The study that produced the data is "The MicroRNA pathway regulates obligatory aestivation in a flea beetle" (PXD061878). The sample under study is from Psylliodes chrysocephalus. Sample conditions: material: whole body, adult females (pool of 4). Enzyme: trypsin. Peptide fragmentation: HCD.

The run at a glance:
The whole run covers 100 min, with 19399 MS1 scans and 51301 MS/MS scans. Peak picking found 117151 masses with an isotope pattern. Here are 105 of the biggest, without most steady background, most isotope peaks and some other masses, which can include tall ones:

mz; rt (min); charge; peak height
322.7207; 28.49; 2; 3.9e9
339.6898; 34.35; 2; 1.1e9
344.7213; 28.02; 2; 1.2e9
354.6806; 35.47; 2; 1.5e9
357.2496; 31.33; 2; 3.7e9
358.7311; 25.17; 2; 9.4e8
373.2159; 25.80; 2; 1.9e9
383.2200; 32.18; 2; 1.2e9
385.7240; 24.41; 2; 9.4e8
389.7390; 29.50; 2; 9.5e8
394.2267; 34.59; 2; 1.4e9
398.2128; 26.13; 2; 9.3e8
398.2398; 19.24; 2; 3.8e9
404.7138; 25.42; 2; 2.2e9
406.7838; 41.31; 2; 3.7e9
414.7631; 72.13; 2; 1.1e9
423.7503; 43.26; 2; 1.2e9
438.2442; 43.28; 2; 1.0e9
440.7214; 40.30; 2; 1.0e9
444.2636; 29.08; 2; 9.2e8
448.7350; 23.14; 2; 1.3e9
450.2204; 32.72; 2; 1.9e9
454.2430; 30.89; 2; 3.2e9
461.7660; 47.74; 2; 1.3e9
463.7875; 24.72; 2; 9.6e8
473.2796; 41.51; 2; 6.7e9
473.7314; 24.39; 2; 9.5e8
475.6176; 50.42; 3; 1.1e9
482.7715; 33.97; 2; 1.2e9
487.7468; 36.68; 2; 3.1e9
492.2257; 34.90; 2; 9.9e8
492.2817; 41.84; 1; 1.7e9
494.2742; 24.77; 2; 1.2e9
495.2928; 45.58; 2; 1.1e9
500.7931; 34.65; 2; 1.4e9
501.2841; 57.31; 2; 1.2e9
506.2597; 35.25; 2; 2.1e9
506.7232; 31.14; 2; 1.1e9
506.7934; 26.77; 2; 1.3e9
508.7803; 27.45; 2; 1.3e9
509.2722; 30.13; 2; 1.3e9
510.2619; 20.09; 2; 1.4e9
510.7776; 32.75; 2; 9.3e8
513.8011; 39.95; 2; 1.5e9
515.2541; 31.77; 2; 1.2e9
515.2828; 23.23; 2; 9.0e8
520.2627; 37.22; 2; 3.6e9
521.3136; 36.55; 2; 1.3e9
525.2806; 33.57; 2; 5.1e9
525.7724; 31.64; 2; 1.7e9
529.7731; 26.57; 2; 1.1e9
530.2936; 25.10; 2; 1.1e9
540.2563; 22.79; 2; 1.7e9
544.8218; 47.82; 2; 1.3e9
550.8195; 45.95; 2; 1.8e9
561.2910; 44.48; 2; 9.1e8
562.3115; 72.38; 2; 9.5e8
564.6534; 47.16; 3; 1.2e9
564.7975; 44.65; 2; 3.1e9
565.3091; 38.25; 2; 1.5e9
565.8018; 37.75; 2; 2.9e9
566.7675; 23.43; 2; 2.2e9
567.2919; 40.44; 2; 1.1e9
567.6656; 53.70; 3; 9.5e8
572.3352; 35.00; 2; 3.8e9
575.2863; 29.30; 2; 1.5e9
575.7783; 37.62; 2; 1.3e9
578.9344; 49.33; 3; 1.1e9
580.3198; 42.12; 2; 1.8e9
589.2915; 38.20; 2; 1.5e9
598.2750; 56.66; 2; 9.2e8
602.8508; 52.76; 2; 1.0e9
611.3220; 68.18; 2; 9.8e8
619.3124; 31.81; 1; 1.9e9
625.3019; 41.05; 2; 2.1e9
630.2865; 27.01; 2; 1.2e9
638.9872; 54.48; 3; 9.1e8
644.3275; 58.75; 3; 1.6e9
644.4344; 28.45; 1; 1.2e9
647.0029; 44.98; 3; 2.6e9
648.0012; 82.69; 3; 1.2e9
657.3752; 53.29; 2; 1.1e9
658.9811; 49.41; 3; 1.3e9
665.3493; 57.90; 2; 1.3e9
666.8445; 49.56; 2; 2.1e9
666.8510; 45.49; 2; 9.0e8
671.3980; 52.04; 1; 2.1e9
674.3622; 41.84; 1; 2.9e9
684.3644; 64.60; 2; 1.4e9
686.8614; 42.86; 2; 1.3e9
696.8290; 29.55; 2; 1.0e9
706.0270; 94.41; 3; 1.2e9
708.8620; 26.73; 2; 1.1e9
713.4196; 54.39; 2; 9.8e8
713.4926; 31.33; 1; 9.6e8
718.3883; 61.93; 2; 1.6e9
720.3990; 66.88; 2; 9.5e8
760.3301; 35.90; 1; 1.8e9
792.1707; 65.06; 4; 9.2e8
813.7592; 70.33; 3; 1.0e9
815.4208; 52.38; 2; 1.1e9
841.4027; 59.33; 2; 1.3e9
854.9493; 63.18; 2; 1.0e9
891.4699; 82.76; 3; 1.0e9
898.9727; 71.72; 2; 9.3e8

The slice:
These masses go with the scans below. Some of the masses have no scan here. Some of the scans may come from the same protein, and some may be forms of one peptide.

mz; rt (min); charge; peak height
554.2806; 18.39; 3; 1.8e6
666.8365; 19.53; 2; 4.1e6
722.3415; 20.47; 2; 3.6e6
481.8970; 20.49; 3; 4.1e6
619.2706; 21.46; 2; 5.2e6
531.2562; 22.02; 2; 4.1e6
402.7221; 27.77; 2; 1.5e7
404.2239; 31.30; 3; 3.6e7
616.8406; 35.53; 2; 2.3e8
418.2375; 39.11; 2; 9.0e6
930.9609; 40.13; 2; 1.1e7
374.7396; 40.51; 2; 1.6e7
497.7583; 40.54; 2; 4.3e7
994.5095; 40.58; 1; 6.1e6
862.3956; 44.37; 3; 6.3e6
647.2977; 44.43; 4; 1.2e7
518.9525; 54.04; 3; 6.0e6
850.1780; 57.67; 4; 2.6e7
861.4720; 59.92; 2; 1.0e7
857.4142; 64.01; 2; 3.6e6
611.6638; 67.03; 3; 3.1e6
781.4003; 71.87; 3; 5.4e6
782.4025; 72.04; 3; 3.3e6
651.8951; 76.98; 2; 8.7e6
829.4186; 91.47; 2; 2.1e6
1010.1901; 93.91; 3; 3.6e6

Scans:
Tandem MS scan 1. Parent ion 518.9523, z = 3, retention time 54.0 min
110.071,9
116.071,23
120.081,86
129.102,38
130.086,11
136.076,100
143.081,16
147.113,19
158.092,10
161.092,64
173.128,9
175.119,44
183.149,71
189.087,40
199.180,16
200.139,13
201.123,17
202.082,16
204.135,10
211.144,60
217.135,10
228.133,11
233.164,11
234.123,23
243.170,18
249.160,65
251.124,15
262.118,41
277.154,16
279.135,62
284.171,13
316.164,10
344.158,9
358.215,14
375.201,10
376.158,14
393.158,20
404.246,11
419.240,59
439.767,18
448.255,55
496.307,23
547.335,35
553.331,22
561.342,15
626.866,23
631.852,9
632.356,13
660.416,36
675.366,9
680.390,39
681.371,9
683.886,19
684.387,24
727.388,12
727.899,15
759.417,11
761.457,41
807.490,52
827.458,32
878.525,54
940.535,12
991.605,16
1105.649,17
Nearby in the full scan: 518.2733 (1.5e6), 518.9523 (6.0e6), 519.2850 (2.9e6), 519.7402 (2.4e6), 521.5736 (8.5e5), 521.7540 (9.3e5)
Peptide: TSNFNLAFIKPFR, probability 99%
From: POTRA domain-containing protein (PSYICH_LOCUS14960, A0A9P0DDY3)
Marked peaks:
175.119 y1
419.240 y3
547.335 y4
660.416 y5
807.490 y6
404.246 y6^2+
878.525 y7
439.767 y7^2+
991.605 y8
496.307 y8^2+
1105.649 y9
553.331 y9^2+
626.866 y10^2+
683.886 y11^2+
727.388 y12^2+
189.087 b2
158.092 y1-NH3
675.366 y11-NH3^2+
161.092 a2
375.201 internal FNL
120.081 F immonium
684.387 y11^2+ M+1

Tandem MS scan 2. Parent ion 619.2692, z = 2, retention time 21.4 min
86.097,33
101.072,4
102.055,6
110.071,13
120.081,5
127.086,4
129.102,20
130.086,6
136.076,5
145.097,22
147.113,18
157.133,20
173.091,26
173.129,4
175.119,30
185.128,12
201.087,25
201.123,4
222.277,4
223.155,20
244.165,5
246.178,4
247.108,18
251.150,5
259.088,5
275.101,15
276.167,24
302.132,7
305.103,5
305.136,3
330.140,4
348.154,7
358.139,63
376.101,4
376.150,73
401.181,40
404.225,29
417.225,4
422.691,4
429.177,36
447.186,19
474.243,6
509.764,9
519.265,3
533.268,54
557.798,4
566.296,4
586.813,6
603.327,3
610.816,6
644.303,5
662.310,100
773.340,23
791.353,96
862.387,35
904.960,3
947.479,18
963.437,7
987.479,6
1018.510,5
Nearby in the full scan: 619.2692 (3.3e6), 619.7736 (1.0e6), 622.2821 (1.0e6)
Peptide: (pyro)-QYTAEEEQTR, probability 99%
From: Cathepsin propeptide inhibitor domain-containing protein (PSYICH_LOCUS2552, A0A9P0CJI4)
Marked peaks:
175.119 y1
276.167 y2
404.225 y3
533.268 y4
662.310 y5
791.353 y6
862.387 y7
963.437 y8
275.101 b2
376.150 b3
447.186 b4
644.303 y5-H2O
773.340 y6-H2O
422.691 y7-H2O^2+
358.139 b3-H2O
429.177 b4-H2O
247.108 a2
348.154 a3
145.097 internal TA-CO
173.091 internal TA
201.087 internal AE
302.132 internal TAE
101.072 Q immonium
102.055 E immonium
136.076 Y immonium

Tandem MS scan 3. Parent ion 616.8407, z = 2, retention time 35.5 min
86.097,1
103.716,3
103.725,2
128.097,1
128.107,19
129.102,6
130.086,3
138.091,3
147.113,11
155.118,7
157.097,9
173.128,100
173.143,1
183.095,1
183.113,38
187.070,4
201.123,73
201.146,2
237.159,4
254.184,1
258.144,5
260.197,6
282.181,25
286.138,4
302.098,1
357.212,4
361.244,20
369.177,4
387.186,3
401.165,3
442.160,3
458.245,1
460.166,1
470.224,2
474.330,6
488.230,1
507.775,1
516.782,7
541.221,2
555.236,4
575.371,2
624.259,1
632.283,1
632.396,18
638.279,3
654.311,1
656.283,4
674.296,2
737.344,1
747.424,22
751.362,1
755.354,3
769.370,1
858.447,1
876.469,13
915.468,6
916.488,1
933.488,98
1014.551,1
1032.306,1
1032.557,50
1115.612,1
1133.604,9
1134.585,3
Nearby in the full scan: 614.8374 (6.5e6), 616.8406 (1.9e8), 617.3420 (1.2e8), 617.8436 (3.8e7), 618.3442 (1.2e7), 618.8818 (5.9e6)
Peptide: VTVGEDGTITIK, probability 75%
Marked peaks:
147.113 y1
260.197 y2
361.244 y3
474.330 y4
575.371 y5
632.396 y6
747.424 y7
876.469 y8
933.488 y9
1032.557 y10
516.782 y10^2+
1133.604 y11
201.123 b2
357.212 b4
129.102 y1-H2O
130.086 y1-NH3
458.245 y9-H2O^2+
1014.551 y10-H2O
507.775 y10-H2O^2+
183.113 b2-H2O
282.181 b3-H2O
173.128 a2
157.097 internal VG
187.070 internal GE
258.144 internal TVG
286.138 internal VGE
302.098 internal GED
387.186 internal TVGE
401.165 internal VGED
86.097 L/I immonium

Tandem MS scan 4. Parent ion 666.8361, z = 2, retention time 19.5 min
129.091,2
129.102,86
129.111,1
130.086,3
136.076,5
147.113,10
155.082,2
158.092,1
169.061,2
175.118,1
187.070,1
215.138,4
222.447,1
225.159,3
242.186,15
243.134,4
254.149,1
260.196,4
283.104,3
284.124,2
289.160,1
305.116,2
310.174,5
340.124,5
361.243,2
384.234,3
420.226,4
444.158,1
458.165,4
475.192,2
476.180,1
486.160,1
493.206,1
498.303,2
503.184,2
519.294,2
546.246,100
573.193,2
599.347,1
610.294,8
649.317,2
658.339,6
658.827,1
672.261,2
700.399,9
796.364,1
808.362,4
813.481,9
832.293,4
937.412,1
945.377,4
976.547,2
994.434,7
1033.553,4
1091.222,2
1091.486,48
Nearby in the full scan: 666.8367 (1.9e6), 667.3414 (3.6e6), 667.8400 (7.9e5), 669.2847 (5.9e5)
Peptide: LKPGEC(cam)EVC(cam)IK, probability 99%
From: Mesencephalic astrocyte-derived neurotrophic factor homolog (PSYICH_LOCUS8308, A0A9P0CVZ7)
Marked peaks:
147.113 y1
260.196 y2
420.226 y3
519.294 y4
808.362 y6
937.412 y7
994.434 y8
1091.486 y9
546.246 y9^2+
610.294 y10^2+
242.186 b2
129.102 y1-H2O
130.086 y1-NH3
225.159 b2-NH3
254.149 b5-H2O^2+
796.364 b7-H2O
155.082 internal PG
169.061 internal GE-H2O
187.070 internal GE
284.124 internal PGE
444.158 internal PGEC(cam)
573.193 internal PGEC(cam)E
672.261 internal PGEC(cam)EV

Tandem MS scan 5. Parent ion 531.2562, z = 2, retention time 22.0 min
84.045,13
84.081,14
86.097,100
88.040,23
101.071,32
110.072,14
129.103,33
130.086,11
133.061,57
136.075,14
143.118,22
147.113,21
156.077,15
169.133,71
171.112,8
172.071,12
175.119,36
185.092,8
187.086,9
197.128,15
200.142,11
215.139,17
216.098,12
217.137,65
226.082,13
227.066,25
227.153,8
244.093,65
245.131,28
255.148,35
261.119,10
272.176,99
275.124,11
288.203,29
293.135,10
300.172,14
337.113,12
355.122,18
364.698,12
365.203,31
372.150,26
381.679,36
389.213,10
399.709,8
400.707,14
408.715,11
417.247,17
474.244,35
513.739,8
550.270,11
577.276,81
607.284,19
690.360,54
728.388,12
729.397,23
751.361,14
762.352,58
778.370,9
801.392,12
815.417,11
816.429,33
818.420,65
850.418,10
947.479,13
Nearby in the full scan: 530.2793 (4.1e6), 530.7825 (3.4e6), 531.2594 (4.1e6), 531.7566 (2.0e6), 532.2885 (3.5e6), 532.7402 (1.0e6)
Peptide: DQQIC(cam)ELR, probability 99%
From: Mesencephalic astrocyte-derived neurotrophic factor homolog (PSYICH_LOCUS8308, A0A9P0CVZ7)
Marked peaks:
175.119 y1
288.203 y2
417.247 y3
577.276 y4
690.360 y5
818.420 y6
244.093 b2
372.150 b3
801.392 y6-NH3
400.707 y6-H2O^2+
226.082 b2-H2O
227.066 b2-NH3
355.122 b3-NH3
88.040 a1
216.098 a2
84.045 E-H2O immonium
86.097 L/I immonium
101.071 Q immonium

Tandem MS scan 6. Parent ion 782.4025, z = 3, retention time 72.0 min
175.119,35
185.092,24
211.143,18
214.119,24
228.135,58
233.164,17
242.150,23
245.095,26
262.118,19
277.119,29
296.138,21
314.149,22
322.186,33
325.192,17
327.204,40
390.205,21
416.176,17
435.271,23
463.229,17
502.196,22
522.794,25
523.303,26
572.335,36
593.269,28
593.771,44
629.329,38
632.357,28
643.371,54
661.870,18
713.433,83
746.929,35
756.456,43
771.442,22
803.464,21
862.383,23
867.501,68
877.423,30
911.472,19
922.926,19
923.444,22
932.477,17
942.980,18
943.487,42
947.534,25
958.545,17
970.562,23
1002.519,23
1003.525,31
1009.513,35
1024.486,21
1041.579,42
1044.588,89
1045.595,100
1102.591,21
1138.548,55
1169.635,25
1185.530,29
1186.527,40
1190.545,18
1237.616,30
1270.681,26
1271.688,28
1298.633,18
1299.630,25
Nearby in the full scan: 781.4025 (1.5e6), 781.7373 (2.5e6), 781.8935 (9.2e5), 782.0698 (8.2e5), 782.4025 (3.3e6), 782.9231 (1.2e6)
Peptide: TPQFNHISMEIPSFPLLSQR via the M+3 peak, probability 55% / TPQFN(deam)HISMEIPSFPLLSQR via the M+2 peak, probability 20%
The extra dalton could be deamidation or an isotope peak.
From: Uncharacterized protein (PSYICH_LOCUS7488, A0A9P0CYM3), if the peptide is right
Marked peaks for the leading candidate:
175.119 y1
390.205 y3
713.433 y6
947.534 y8
1044.588 y9
522.794 y9^2+
463.229 b8^2+
1185.530 b10
593.269 b10^2+
1298.633 b11
593.771 b10^2+ M+1
1045.595 y9 M+1
1186.527 b10 M+1
1299.630 b11 M+1

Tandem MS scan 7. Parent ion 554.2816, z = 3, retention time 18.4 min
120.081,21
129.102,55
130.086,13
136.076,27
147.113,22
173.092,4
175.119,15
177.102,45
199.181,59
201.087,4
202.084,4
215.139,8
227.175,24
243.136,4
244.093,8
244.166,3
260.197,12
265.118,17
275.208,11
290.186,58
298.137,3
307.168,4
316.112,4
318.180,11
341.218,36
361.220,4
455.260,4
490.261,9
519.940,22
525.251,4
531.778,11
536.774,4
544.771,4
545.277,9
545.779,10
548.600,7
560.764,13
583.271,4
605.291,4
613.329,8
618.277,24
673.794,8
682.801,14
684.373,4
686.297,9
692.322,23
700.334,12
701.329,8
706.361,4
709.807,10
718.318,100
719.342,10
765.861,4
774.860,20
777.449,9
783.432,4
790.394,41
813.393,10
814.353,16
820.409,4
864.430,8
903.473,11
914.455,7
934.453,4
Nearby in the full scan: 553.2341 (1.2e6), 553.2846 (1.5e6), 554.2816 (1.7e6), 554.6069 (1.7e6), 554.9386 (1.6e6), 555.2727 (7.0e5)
Peptide: KVEENFTEAHSEIK, probability 60%
From: POTRA domain-containing protein (PSYICH_LOCUS14960, A0A9P0DDY3), if the peptide is right
Marked peaks:
147.113 y1
260.197 y2
613.329 y5
307.168 y5^2+
684.373 y6
914.455 y8
129.102 y1-H2O
130.086 y1-NH3
583.271 b5-NH3
548.600 precursor-NH3^3+
120.081 F immonium

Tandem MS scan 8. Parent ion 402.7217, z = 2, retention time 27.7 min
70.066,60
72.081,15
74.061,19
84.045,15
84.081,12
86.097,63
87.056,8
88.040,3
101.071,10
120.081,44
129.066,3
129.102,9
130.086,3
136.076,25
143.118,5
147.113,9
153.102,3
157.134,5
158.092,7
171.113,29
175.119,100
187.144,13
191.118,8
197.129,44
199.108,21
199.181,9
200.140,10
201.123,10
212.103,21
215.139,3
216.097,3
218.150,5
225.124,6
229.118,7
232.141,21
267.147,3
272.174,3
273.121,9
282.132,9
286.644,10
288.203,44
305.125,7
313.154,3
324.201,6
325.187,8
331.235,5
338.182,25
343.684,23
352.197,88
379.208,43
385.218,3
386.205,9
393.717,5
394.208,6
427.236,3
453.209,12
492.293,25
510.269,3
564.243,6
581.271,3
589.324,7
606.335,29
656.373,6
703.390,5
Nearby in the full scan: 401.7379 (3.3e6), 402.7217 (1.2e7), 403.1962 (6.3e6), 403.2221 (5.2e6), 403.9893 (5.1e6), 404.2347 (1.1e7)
Peptide: TPNIFGR, probability 99%
From: POTRA domain-containing protein (PSYICH_LOCUS14960, A0A9P0DDY3)
Marked peaks:
175.119 y1
232.141 y2
379.208 y3
492.293 y4
606.335 y5
703.390 y6
352.197 y6^2+
199.108 b2
313.154 b3
158.092 y1-NH3
343.684 y6-NH3^2+
74.061 a1
171.113 a2
393.717 precursor-H2O^2+
394.208 precursor-NH3^2+
212.103 internal PN
325.187 internal PNI
70.066 P immonium
86.097 L/I immonium
87.056 N immonium
120.081 F immonium

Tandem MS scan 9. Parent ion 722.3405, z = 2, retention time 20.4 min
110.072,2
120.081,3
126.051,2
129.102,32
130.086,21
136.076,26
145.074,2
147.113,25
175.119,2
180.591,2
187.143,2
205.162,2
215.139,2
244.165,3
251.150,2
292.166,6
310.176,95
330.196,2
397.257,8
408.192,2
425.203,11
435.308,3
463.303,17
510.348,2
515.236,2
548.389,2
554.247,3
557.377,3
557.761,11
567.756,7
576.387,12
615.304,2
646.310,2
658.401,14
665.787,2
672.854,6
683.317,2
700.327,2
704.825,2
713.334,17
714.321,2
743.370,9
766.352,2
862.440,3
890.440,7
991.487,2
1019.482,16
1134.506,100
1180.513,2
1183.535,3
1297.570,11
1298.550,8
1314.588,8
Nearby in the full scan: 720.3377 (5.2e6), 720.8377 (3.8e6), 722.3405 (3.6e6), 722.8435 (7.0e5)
Peptide: LTDREQFEDYK, probability 99%
From: Cathepsin propeptide inhibitor domain-containing protein (PSYICH_LOCUS2552, A0A9P0CJI4)
Marked peaks:
147.113 y1
310.176 y2
425.203 y3
554.247 y4
557.761 y8^2+
215.139 b2
615.304 b5
743.370 b6
890.440 b7
1019.482 b8
1134.506 b9
567.756 b9^2+
1297.570 b10
129.102 y1-H2O
130.086 y1-NH3
292.166 y2-H2O
187.143 a2
862.440 a7
991.487 a8
713.334 precursor-H2O^2+
120.081 F immonium
136.076 Y immonium

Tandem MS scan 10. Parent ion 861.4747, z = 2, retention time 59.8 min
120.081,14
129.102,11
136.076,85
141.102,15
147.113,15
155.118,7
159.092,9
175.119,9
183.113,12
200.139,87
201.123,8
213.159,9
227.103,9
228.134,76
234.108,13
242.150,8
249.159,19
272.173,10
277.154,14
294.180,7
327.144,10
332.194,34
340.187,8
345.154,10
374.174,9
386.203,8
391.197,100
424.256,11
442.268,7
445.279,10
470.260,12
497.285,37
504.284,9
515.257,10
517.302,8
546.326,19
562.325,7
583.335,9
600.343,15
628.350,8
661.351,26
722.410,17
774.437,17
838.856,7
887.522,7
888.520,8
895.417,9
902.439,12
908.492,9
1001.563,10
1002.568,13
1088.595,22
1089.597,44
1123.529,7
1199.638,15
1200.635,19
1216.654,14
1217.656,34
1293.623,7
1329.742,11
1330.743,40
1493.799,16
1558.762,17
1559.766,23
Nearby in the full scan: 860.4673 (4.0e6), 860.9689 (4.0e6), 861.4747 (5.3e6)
Peptide: not identified

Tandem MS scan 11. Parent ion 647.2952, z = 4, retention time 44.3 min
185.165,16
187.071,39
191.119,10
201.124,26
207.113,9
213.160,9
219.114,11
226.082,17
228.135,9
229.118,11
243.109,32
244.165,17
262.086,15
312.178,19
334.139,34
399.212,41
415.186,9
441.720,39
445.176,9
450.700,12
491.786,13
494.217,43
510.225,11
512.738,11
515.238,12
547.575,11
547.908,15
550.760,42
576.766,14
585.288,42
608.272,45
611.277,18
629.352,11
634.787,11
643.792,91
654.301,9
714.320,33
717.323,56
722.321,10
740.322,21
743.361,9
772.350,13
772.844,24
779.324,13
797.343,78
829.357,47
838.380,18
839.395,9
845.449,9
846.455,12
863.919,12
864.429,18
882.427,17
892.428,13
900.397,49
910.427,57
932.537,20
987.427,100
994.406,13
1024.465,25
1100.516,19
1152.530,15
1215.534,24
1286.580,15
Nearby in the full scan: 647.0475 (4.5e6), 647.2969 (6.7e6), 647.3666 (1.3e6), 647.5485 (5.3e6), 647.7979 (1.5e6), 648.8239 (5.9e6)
Peptide: GEVSHTEGINQFADLSADEWSHR via the M+1 peak, probability 99%
From: Cathepsin propeptide inhibitor domain-containing protein (PSYICH_LOCUS2552, A0A9P0CJI4)
Marked peaks:
312.178 y2
399.212 y3
585.288 y4
829.357 y6
415.186 y6^2+
900.397 y7
450.700 y7^2+
987.427 y8
494.217 y8^2+
1100.516 y9
550.760 y9^2+
1215.534 y10
608.272 y10^2+
1286.580 y11
643.792 y11^2+
717.323 y12^2+
838.380 y14^2+
187.071 b2
510.225 b5
611.277 b6
740.322 b7
797.343 b8
910.427 b9
1024.465 b10
512.738 b10^2+
1152.530 b11
576.766 b11^2+
634.787 y11-H2O^2+
772.350 y13-H2O^2+
772.844 y13-NH3^2+
779.324 b8-H2O
882.427 a9
191.119 internal FA-CO
201.124 internal LS
219.114 internal FA
228.135 internal IN
229.118 internal EV
243.109 internal NQ
334.139 internal FAD

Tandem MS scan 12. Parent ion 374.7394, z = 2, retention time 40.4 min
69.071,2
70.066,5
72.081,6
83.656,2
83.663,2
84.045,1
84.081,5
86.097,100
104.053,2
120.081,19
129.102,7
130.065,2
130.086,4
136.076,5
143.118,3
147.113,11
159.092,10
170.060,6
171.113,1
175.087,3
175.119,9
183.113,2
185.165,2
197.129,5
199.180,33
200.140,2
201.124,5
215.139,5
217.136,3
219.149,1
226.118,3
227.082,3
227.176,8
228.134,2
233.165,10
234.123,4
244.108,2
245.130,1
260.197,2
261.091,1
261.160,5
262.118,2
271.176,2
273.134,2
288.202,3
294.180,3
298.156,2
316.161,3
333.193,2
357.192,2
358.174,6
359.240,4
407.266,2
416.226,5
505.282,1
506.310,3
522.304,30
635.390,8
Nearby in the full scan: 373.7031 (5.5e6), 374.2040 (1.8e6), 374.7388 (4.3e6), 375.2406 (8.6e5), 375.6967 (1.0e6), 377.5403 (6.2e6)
Peptide: no confident match

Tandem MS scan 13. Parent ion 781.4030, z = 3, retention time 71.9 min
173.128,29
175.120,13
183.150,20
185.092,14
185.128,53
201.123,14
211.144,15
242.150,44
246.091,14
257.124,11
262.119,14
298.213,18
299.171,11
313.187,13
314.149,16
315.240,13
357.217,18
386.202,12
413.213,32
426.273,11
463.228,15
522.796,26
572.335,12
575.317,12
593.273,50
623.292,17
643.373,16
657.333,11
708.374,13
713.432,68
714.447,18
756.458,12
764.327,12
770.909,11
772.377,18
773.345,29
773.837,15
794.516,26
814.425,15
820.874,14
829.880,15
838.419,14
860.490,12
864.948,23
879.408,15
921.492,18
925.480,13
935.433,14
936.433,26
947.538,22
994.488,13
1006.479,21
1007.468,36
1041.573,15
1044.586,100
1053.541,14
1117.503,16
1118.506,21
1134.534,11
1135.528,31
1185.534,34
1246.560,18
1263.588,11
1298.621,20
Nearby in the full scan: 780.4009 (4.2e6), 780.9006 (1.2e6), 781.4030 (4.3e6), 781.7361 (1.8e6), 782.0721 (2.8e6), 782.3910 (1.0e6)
Peptide: TPQFNHISMEIPSFPLLSQR, probability 90%
From: Uncharacterized protein (PSYICH_LOCUS7488, A0A9P0CYM3)
Marked peaks:
175.120 y1
713.432 y6
357.217 y6^2+
860.490 y7
947.538 y8
1044.586 y9
522.796 y9^2+
838.419 b7
463.228 b8^2+
1185.534 b10
593.273 b10^2+
1298.621 b11
299.171 a3

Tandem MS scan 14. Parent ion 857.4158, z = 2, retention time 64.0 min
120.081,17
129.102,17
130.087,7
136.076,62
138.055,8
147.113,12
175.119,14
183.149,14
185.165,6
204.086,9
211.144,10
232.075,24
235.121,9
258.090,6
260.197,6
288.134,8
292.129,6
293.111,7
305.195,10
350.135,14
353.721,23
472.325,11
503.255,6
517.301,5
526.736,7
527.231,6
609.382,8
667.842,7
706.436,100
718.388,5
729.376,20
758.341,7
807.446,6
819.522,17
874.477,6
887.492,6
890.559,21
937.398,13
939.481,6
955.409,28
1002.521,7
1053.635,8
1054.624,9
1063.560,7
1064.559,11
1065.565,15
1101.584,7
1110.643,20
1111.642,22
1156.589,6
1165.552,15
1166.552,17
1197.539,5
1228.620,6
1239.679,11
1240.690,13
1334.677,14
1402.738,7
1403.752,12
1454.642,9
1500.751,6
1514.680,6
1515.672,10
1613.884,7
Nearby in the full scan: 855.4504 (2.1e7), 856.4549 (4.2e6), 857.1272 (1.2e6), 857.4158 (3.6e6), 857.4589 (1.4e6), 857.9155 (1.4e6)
Peptide: AC(cam)FPTFDGVAWNTVK via the M+1 peak, probability 75%
From: Transferrin (PSYICH_LOCUS2800, A0A9P0CH47), if the peptide is right
Marked peaks:
147.113 y1
718.388 y6
874.477 y8
1334.677 y12
667.842 y12^2+
232.075 b2
129.102 y1-H2O
130.087 y1-NH3
120.081 F immonium

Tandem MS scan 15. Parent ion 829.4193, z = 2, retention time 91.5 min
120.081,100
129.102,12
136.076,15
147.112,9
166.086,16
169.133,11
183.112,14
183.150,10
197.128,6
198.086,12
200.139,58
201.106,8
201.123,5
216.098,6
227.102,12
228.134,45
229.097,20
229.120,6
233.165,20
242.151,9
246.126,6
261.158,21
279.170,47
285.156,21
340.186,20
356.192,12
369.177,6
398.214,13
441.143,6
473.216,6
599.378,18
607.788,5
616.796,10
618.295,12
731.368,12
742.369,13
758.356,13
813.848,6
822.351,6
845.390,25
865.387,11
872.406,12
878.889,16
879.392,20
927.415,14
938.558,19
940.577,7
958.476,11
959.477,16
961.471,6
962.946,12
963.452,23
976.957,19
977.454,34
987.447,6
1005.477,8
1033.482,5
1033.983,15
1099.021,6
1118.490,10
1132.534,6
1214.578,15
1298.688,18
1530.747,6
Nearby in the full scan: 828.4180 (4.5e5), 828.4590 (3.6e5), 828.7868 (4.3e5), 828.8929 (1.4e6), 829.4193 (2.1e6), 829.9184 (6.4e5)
Peptide: NLGAGDTLFQNTFLF, probability 90%
From: RRM domain-containing protein (PSYICH_LOCUS4754, A0A9P0CPM9)
Marked peaks:
166.086 y1
279.170 y2
228.134 b2
285.156 b3
356.192 b4
742.369 b8
261.158 y2-H2O
872.406 b9-NH3
1214.578 b12-H2O
200.139 a2
242.151 internal LGA
120.081 F immonium

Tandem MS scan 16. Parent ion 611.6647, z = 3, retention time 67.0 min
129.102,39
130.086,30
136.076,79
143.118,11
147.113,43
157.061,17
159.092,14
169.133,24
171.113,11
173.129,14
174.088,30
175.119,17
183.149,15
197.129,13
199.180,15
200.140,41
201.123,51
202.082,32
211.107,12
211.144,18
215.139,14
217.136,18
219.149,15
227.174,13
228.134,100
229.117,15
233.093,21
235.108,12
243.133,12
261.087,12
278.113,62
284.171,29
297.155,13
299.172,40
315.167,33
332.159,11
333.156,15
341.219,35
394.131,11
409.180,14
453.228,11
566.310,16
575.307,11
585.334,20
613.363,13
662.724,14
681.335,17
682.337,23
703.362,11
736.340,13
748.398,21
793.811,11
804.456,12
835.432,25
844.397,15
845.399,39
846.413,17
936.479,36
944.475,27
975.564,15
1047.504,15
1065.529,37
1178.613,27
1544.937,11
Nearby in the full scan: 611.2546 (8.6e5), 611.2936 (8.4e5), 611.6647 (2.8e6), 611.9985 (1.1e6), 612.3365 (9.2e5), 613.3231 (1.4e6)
Peptide: NSLLNLLETSYSTIHK, probability 99%
From: Transferrin (PSYICH_LOCUS2800, A0A9P0CH47)
Marked peaks:
147.113 y1
284.171 y2
585.334 y5
748.398 y6
835.432 y7
936.479 y8
1065.529 y9
1178.613 y10
202.082 b2
315.167 b3
129.102 y1-H2O
130.086 y1-NH3
1047.504 y9-H2O
297.155 b3-H2O
174.088 a2
341.219 internal LLN
136.076 Y immonium
Further peaks fit a co-eluting peptide: YNVYDLFMR/2 at m/z 610.79, with y1 175.119, b2 278.113, y3 453.228, y4 566.310, y5 681.335, y6 844.397

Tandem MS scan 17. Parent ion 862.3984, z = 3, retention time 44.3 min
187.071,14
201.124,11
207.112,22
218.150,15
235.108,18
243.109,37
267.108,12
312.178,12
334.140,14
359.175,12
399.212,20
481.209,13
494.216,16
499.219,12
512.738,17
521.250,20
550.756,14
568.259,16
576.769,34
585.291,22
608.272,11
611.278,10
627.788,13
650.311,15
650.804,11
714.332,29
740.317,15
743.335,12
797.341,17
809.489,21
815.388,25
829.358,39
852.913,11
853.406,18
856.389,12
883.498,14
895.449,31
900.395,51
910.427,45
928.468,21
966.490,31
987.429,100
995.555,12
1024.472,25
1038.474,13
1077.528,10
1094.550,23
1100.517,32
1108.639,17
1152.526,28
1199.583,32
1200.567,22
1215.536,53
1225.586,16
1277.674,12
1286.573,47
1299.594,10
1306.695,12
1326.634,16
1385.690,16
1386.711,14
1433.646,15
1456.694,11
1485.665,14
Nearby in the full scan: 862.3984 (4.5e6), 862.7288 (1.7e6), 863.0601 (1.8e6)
Peptide: GEVSHTEGINQFADLSADEWSHR, probability 90%
From: Cathepsin propeptide inhibitor domain-containing protein (PSYICH_LOCUS2552, A0A9P0CJI4)
Marked peaks:
312.178 y2
399.212 y3
585.291 y4
714.332 y5
829.358 y6
900.395 y7
987.429 y8
494.216 y8^2+
1100.517 y9
550.756 y9^2+
1215.536 y10
608.272 y10^2+
1286.573 y11
1433.646 y12
1038.474 y18^2+
187.071 b2
611.278 b6
740.317 b7
797.341 b8
910.427 b9
1024.472 b10
512.738 b10^2+
1152.526 b11
576.769 b11^2+
1299.594 b12
1485.665 b14
743.335 b14^2+
568.259 y4-NH3
856.389 precursor-H2O^3+
201.124 internal LS
243.109 internal NQ
334.140 internal FAD

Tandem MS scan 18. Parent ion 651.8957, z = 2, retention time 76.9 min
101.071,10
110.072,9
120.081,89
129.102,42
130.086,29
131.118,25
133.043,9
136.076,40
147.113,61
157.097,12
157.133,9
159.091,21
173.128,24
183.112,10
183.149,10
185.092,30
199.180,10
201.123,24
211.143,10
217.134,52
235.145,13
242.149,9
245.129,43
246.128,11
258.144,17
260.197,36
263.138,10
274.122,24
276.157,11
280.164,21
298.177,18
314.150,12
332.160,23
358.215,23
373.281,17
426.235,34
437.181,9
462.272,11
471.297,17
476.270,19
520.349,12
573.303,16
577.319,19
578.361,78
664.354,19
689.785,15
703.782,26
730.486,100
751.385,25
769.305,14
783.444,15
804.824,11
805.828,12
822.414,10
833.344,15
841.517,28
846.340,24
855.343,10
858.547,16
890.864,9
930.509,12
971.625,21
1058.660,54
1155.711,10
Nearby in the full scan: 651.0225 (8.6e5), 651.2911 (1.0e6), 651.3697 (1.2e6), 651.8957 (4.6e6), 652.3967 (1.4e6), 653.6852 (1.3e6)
Peptide: FPSLQPLFILK, probability 99%
From: Prolactin regulatory element-binding protein (PSYICH_LOCUS8699, A0A9P0CVP8)
Marked peaks:
147.113 y1
260.197 y2
373.281 y3
520.349 y4
730.486 y6
858.547 y7
971.625 y8
1058.660 y9
1155.711 y10
578.361 y10^2+
245.129 b2
332.160 b3
573.303 b5
783.444 b7
930.509 b8
129.102 y1-H2O
130.086 y1-NH3
841.517 y7-NH3
314.150 b3-H2O
217.134 a2
157.097 internal PS-CO
173.128 internal SL-CO
183.112 internal SL-H2O
183.149 internal PL-CO
185.092 internal PS
201.123 internal SL
211.143 internal PL
242.149 internal LQ
280.164 internal PSL-H2O
298.177 internal PSL
358.215 internal PLF
426.235 internal PSLQ
471.297 internal PLFI
101.071 Q immonium
120.081 F immonium

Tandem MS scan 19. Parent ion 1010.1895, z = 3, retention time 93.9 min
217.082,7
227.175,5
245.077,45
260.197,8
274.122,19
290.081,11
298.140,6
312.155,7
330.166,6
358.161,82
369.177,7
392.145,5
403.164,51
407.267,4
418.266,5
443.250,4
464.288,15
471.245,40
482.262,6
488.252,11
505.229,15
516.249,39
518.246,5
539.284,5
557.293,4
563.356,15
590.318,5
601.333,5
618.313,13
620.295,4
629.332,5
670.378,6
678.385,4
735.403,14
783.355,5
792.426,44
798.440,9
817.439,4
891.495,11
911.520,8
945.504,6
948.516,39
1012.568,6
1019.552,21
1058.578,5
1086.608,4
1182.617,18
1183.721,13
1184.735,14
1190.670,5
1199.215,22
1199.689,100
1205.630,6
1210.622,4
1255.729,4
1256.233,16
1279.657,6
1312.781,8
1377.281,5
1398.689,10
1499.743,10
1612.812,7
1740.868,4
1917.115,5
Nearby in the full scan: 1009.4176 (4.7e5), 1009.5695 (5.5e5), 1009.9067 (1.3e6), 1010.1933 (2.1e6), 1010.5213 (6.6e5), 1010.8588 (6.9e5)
Peptide: DEIIFPTTGSLLQLTSEYAGVGGDVGFLK via the M+1 peak, probability 98%
From: POTRA domain-containing protein (PSYICH_LOCUS14960, A0A9P0DDY3)
Marked peaks:
260.197 y2
407.267 y3
464.288 y4
563.356 y5
678.385 y6
735.403 y7
792.426 y8
891.495 y9
948.516 y10
1019.552 y11
1182.617 y12
1398.689 y14
1499.743 y15
1612.812 y16
1740.868 y17
1205.630 y24^2+
245.077 b2
358.161 b3
471.245 b4
618.313 b5
217.082 a2
330.166 a3
443.250 a4
590.318 a5
227.175 internal II
557.293 internal PTTGSL

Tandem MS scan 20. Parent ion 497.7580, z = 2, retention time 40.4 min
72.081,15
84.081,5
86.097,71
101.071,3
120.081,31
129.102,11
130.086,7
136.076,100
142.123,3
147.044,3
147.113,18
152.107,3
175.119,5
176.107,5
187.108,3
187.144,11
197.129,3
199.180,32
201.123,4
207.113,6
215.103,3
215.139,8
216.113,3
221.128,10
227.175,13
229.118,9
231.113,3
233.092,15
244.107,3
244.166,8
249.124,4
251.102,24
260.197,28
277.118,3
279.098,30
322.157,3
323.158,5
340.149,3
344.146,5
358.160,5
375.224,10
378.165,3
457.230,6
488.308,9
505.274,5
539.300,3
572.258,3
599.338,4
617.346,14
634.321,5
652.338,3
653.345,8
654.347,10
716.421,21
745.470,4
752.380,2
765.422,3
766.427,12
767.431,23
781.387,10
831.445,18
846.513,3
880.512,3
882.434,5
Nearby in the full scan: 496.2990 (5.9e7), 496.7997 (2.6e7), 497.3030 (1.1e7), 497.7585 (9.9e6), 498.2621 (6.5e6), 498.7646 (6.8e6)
Peptide: YDVEIDLK, probability 99%
From: Mesencephalic astrocyte-derived neurotrophic factor homolog (PSYICH_LOCUS8308, A0A9P0CVZ7)
Marked peaks:
147.113 y1
260.197 y2
375.224 y3
488.308 y4
617.346 y5
716.421 y6
831.445 y7
279.098 b2
378.165 b3
129.102 y1-H2O
130.086 y1-NH3
599.338 y5-H2O
251.102 a2
187.108 internal DV-CO
201.123 internal VE-CO
215.103 internal DV
229.118 internal VE
340.149 internal EID-H2O
344.146 internal DVE
358.160 internal EID
457.230 internal DVEI
72.081 V immonium
84.081 K-NH3 immonium
86.097 L/I immonium
136.076 Y immonium

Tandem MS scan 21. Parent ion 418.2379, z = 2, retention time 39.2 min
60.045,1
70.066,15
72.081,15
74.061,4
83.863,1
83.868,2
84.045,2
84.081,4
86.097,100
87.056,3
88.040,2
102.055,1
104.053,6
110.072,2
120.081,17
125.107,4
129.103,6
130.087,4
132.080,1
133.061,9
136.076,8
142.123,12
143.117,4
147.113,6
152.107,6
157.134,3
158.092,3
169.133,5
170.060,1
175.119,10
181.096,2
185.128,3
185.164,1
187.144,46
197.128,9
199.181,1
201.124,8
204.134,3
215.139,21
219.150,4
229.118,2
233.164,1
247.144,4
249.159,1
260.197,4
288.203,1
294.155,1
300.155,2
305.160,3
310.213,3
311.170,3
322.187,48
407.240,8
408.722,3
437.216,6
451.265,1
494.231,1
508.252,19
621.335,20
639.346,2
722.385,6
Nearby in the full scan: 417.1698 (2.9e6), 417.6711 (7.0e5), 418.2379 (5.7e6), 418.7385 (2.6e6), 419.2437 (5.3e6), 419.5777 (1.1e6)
Peptide: LTIADFR, probability 99%
From: Transferrin (PSYICH_LOCUS2800, A0A9P0CH47)
Marked peaks:
175.119 y1
322.187 y2
437.216 y3
508.252 y4
621.335 y5
311.170 y5^2+
722.385 y6
215.139 b2
158.092 y1-NH3
305.160 y2-NH3
197.128 b2-H2O
310.213 b3-H2O
187.144 a2
157.134 internal IA-CO
185.128 internal IA
300.155 internal IAD
74.061 T immonium
86.097 L/I immonium
88.040 D immonium
120.081 F immonium

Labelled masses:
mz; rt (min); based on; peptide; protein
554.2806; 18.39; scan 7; KVEENFTEAHSEIK (uncertain); POTRA domain-containing protein (A0A9P0DDY3), if the peptide is right
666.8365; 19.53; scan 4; LKPGEC(cam)EVC(cam)IK; Mesencephalic astrocyte-derived neurotrophic factor homolog (A0A9P0CVZ7)
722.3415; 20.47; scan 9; LTDREQFEDYK; Cathepsin propeptide inhibitor domain-containing protein (A0A9P0CJI4)
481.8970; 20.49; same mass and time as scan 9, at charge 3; LTDREQFEDYK; Cathepsin propeptide inhibitor domain-containing protein (A0A9P0CJI4)
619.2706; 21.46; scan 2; (pyro)-QYTAEEEQTR; Cathepsin propeptide inhibitor domain-containing protein (A0A9P0CJI4)
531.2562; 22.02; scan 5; DQQIC(cam)ELR; Mesencephalic astrocyte-derived neurotrophic factor homolog (A0A9P0CVZ7)
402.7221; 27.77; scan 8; TPNIFGR; POTRA domain-containing protein (A0A9P0DDY3)
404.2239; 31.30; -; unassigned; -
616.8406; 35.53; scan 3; VTVGEDGTITIK (uncertain); -
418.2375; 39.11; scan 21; LTIADFR; Transferrin (A0A9P0CH47)
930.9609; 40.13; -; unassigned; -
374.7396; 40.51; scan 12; unassigned; -
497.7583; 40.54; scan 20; YDVEIDLK; Mesencephalic astrocyte-derived neurotrophic factor homolog (A0A9P0CVZ7)
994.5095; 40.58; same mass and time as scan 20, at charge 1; YDVEIDLK; Mesencephalic astrocyte-derived neurotrophic factor homolog (A0A9P0CVZ7)
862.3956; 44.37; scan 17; GEVSHTEGINQFADLSADEWSHR; Cathepsin propeptide inhibitor domain-containing protein (A0A9P0CJI4)
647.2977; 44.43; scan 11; GEVSHTEGINQFADLSADEWSHR via the M+1 peak; Cathepsin propeptide inhibitor domain-containing protein (A0A9P0CJI4)
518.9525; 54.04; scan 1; TSNFNLAFIKPFR; POTRA domain-containing protein (A0A9P0DDY3)
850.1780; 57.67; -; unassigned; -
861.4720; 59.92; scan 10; unassigned; -
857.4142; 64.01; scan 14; AC(cam)FPTFDGVAWNTVK via the M+1 peak (uncertain); Transferrin (A0A9P0CH47), if the peptide is right
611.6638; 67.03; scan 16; NSLLNLLETSYSTIHK; Transferrin (A0A9P0CH47)
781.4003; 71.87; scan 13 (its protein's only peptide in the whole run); TPQFNHISMEIPSFPLLSQR; Uncharacterized protein (A0A9P0CYM3) (rests on one peptide)
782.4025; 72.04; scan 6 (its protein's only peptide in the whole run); TPQFNHISMEIPSFPLLSQR via the M+3 peak (uncertain); Uncharacterized protein (A0A9P0CYM3), if the peptide is right (rests on one peptide)
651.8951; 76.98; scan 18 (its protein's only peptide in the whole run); FPSLQPLFILK; Prolactin regulatory element-binding protein (A0A9P0CVP8) (rests on one peptide)
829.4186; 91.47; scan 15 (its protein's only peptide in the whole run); NLGAGDTLFQNTFLF; RRM domain-containing protein (A0A9P0CPM9) (rests on one peptide)
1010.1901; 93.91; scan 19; DEIIFPTTGSLLQLTSEYAGVGGDVGFLK via the M+1 peak; POTRA domain-containing protein (A0A9P0DDY3)

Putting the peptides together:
- Scans 1, 8 and 19: 3 peptides of POTRA domain-containing protein (PSYICH_LOCUS14960, A0A9P0DDY3). These scans cover residues 146-152, 167-179 and 267-295 of its 467 residues. Scan 7 may belong here too.
- Scans 2, 9, 11 and 17: 3 peptides of Cathepsin propeptide inhibitor domain-containing protein (PSYICH_LOCUS2552, A0A9P0CJI4). These scans cover residues 21-31, 37-46 and 67-89 of its 96 residues.
- Scans 4, 5 and 20: 3 peptides of Mesencephalic astrocyte-derived neurotrophic factor homolog (PSYICH_LOCUS8308, A0A9P0CVZ7). These scans cover residues 20-30 and 107-122 of its 168 residues.
- Scans 16 and 21: 2 peptides of Transferrin (PSYICH_LOCUS2800, A0A9P0CH47). These scans cover residues 321-336 and 571-577 of its 712 residues. Scan 14 may belong here too.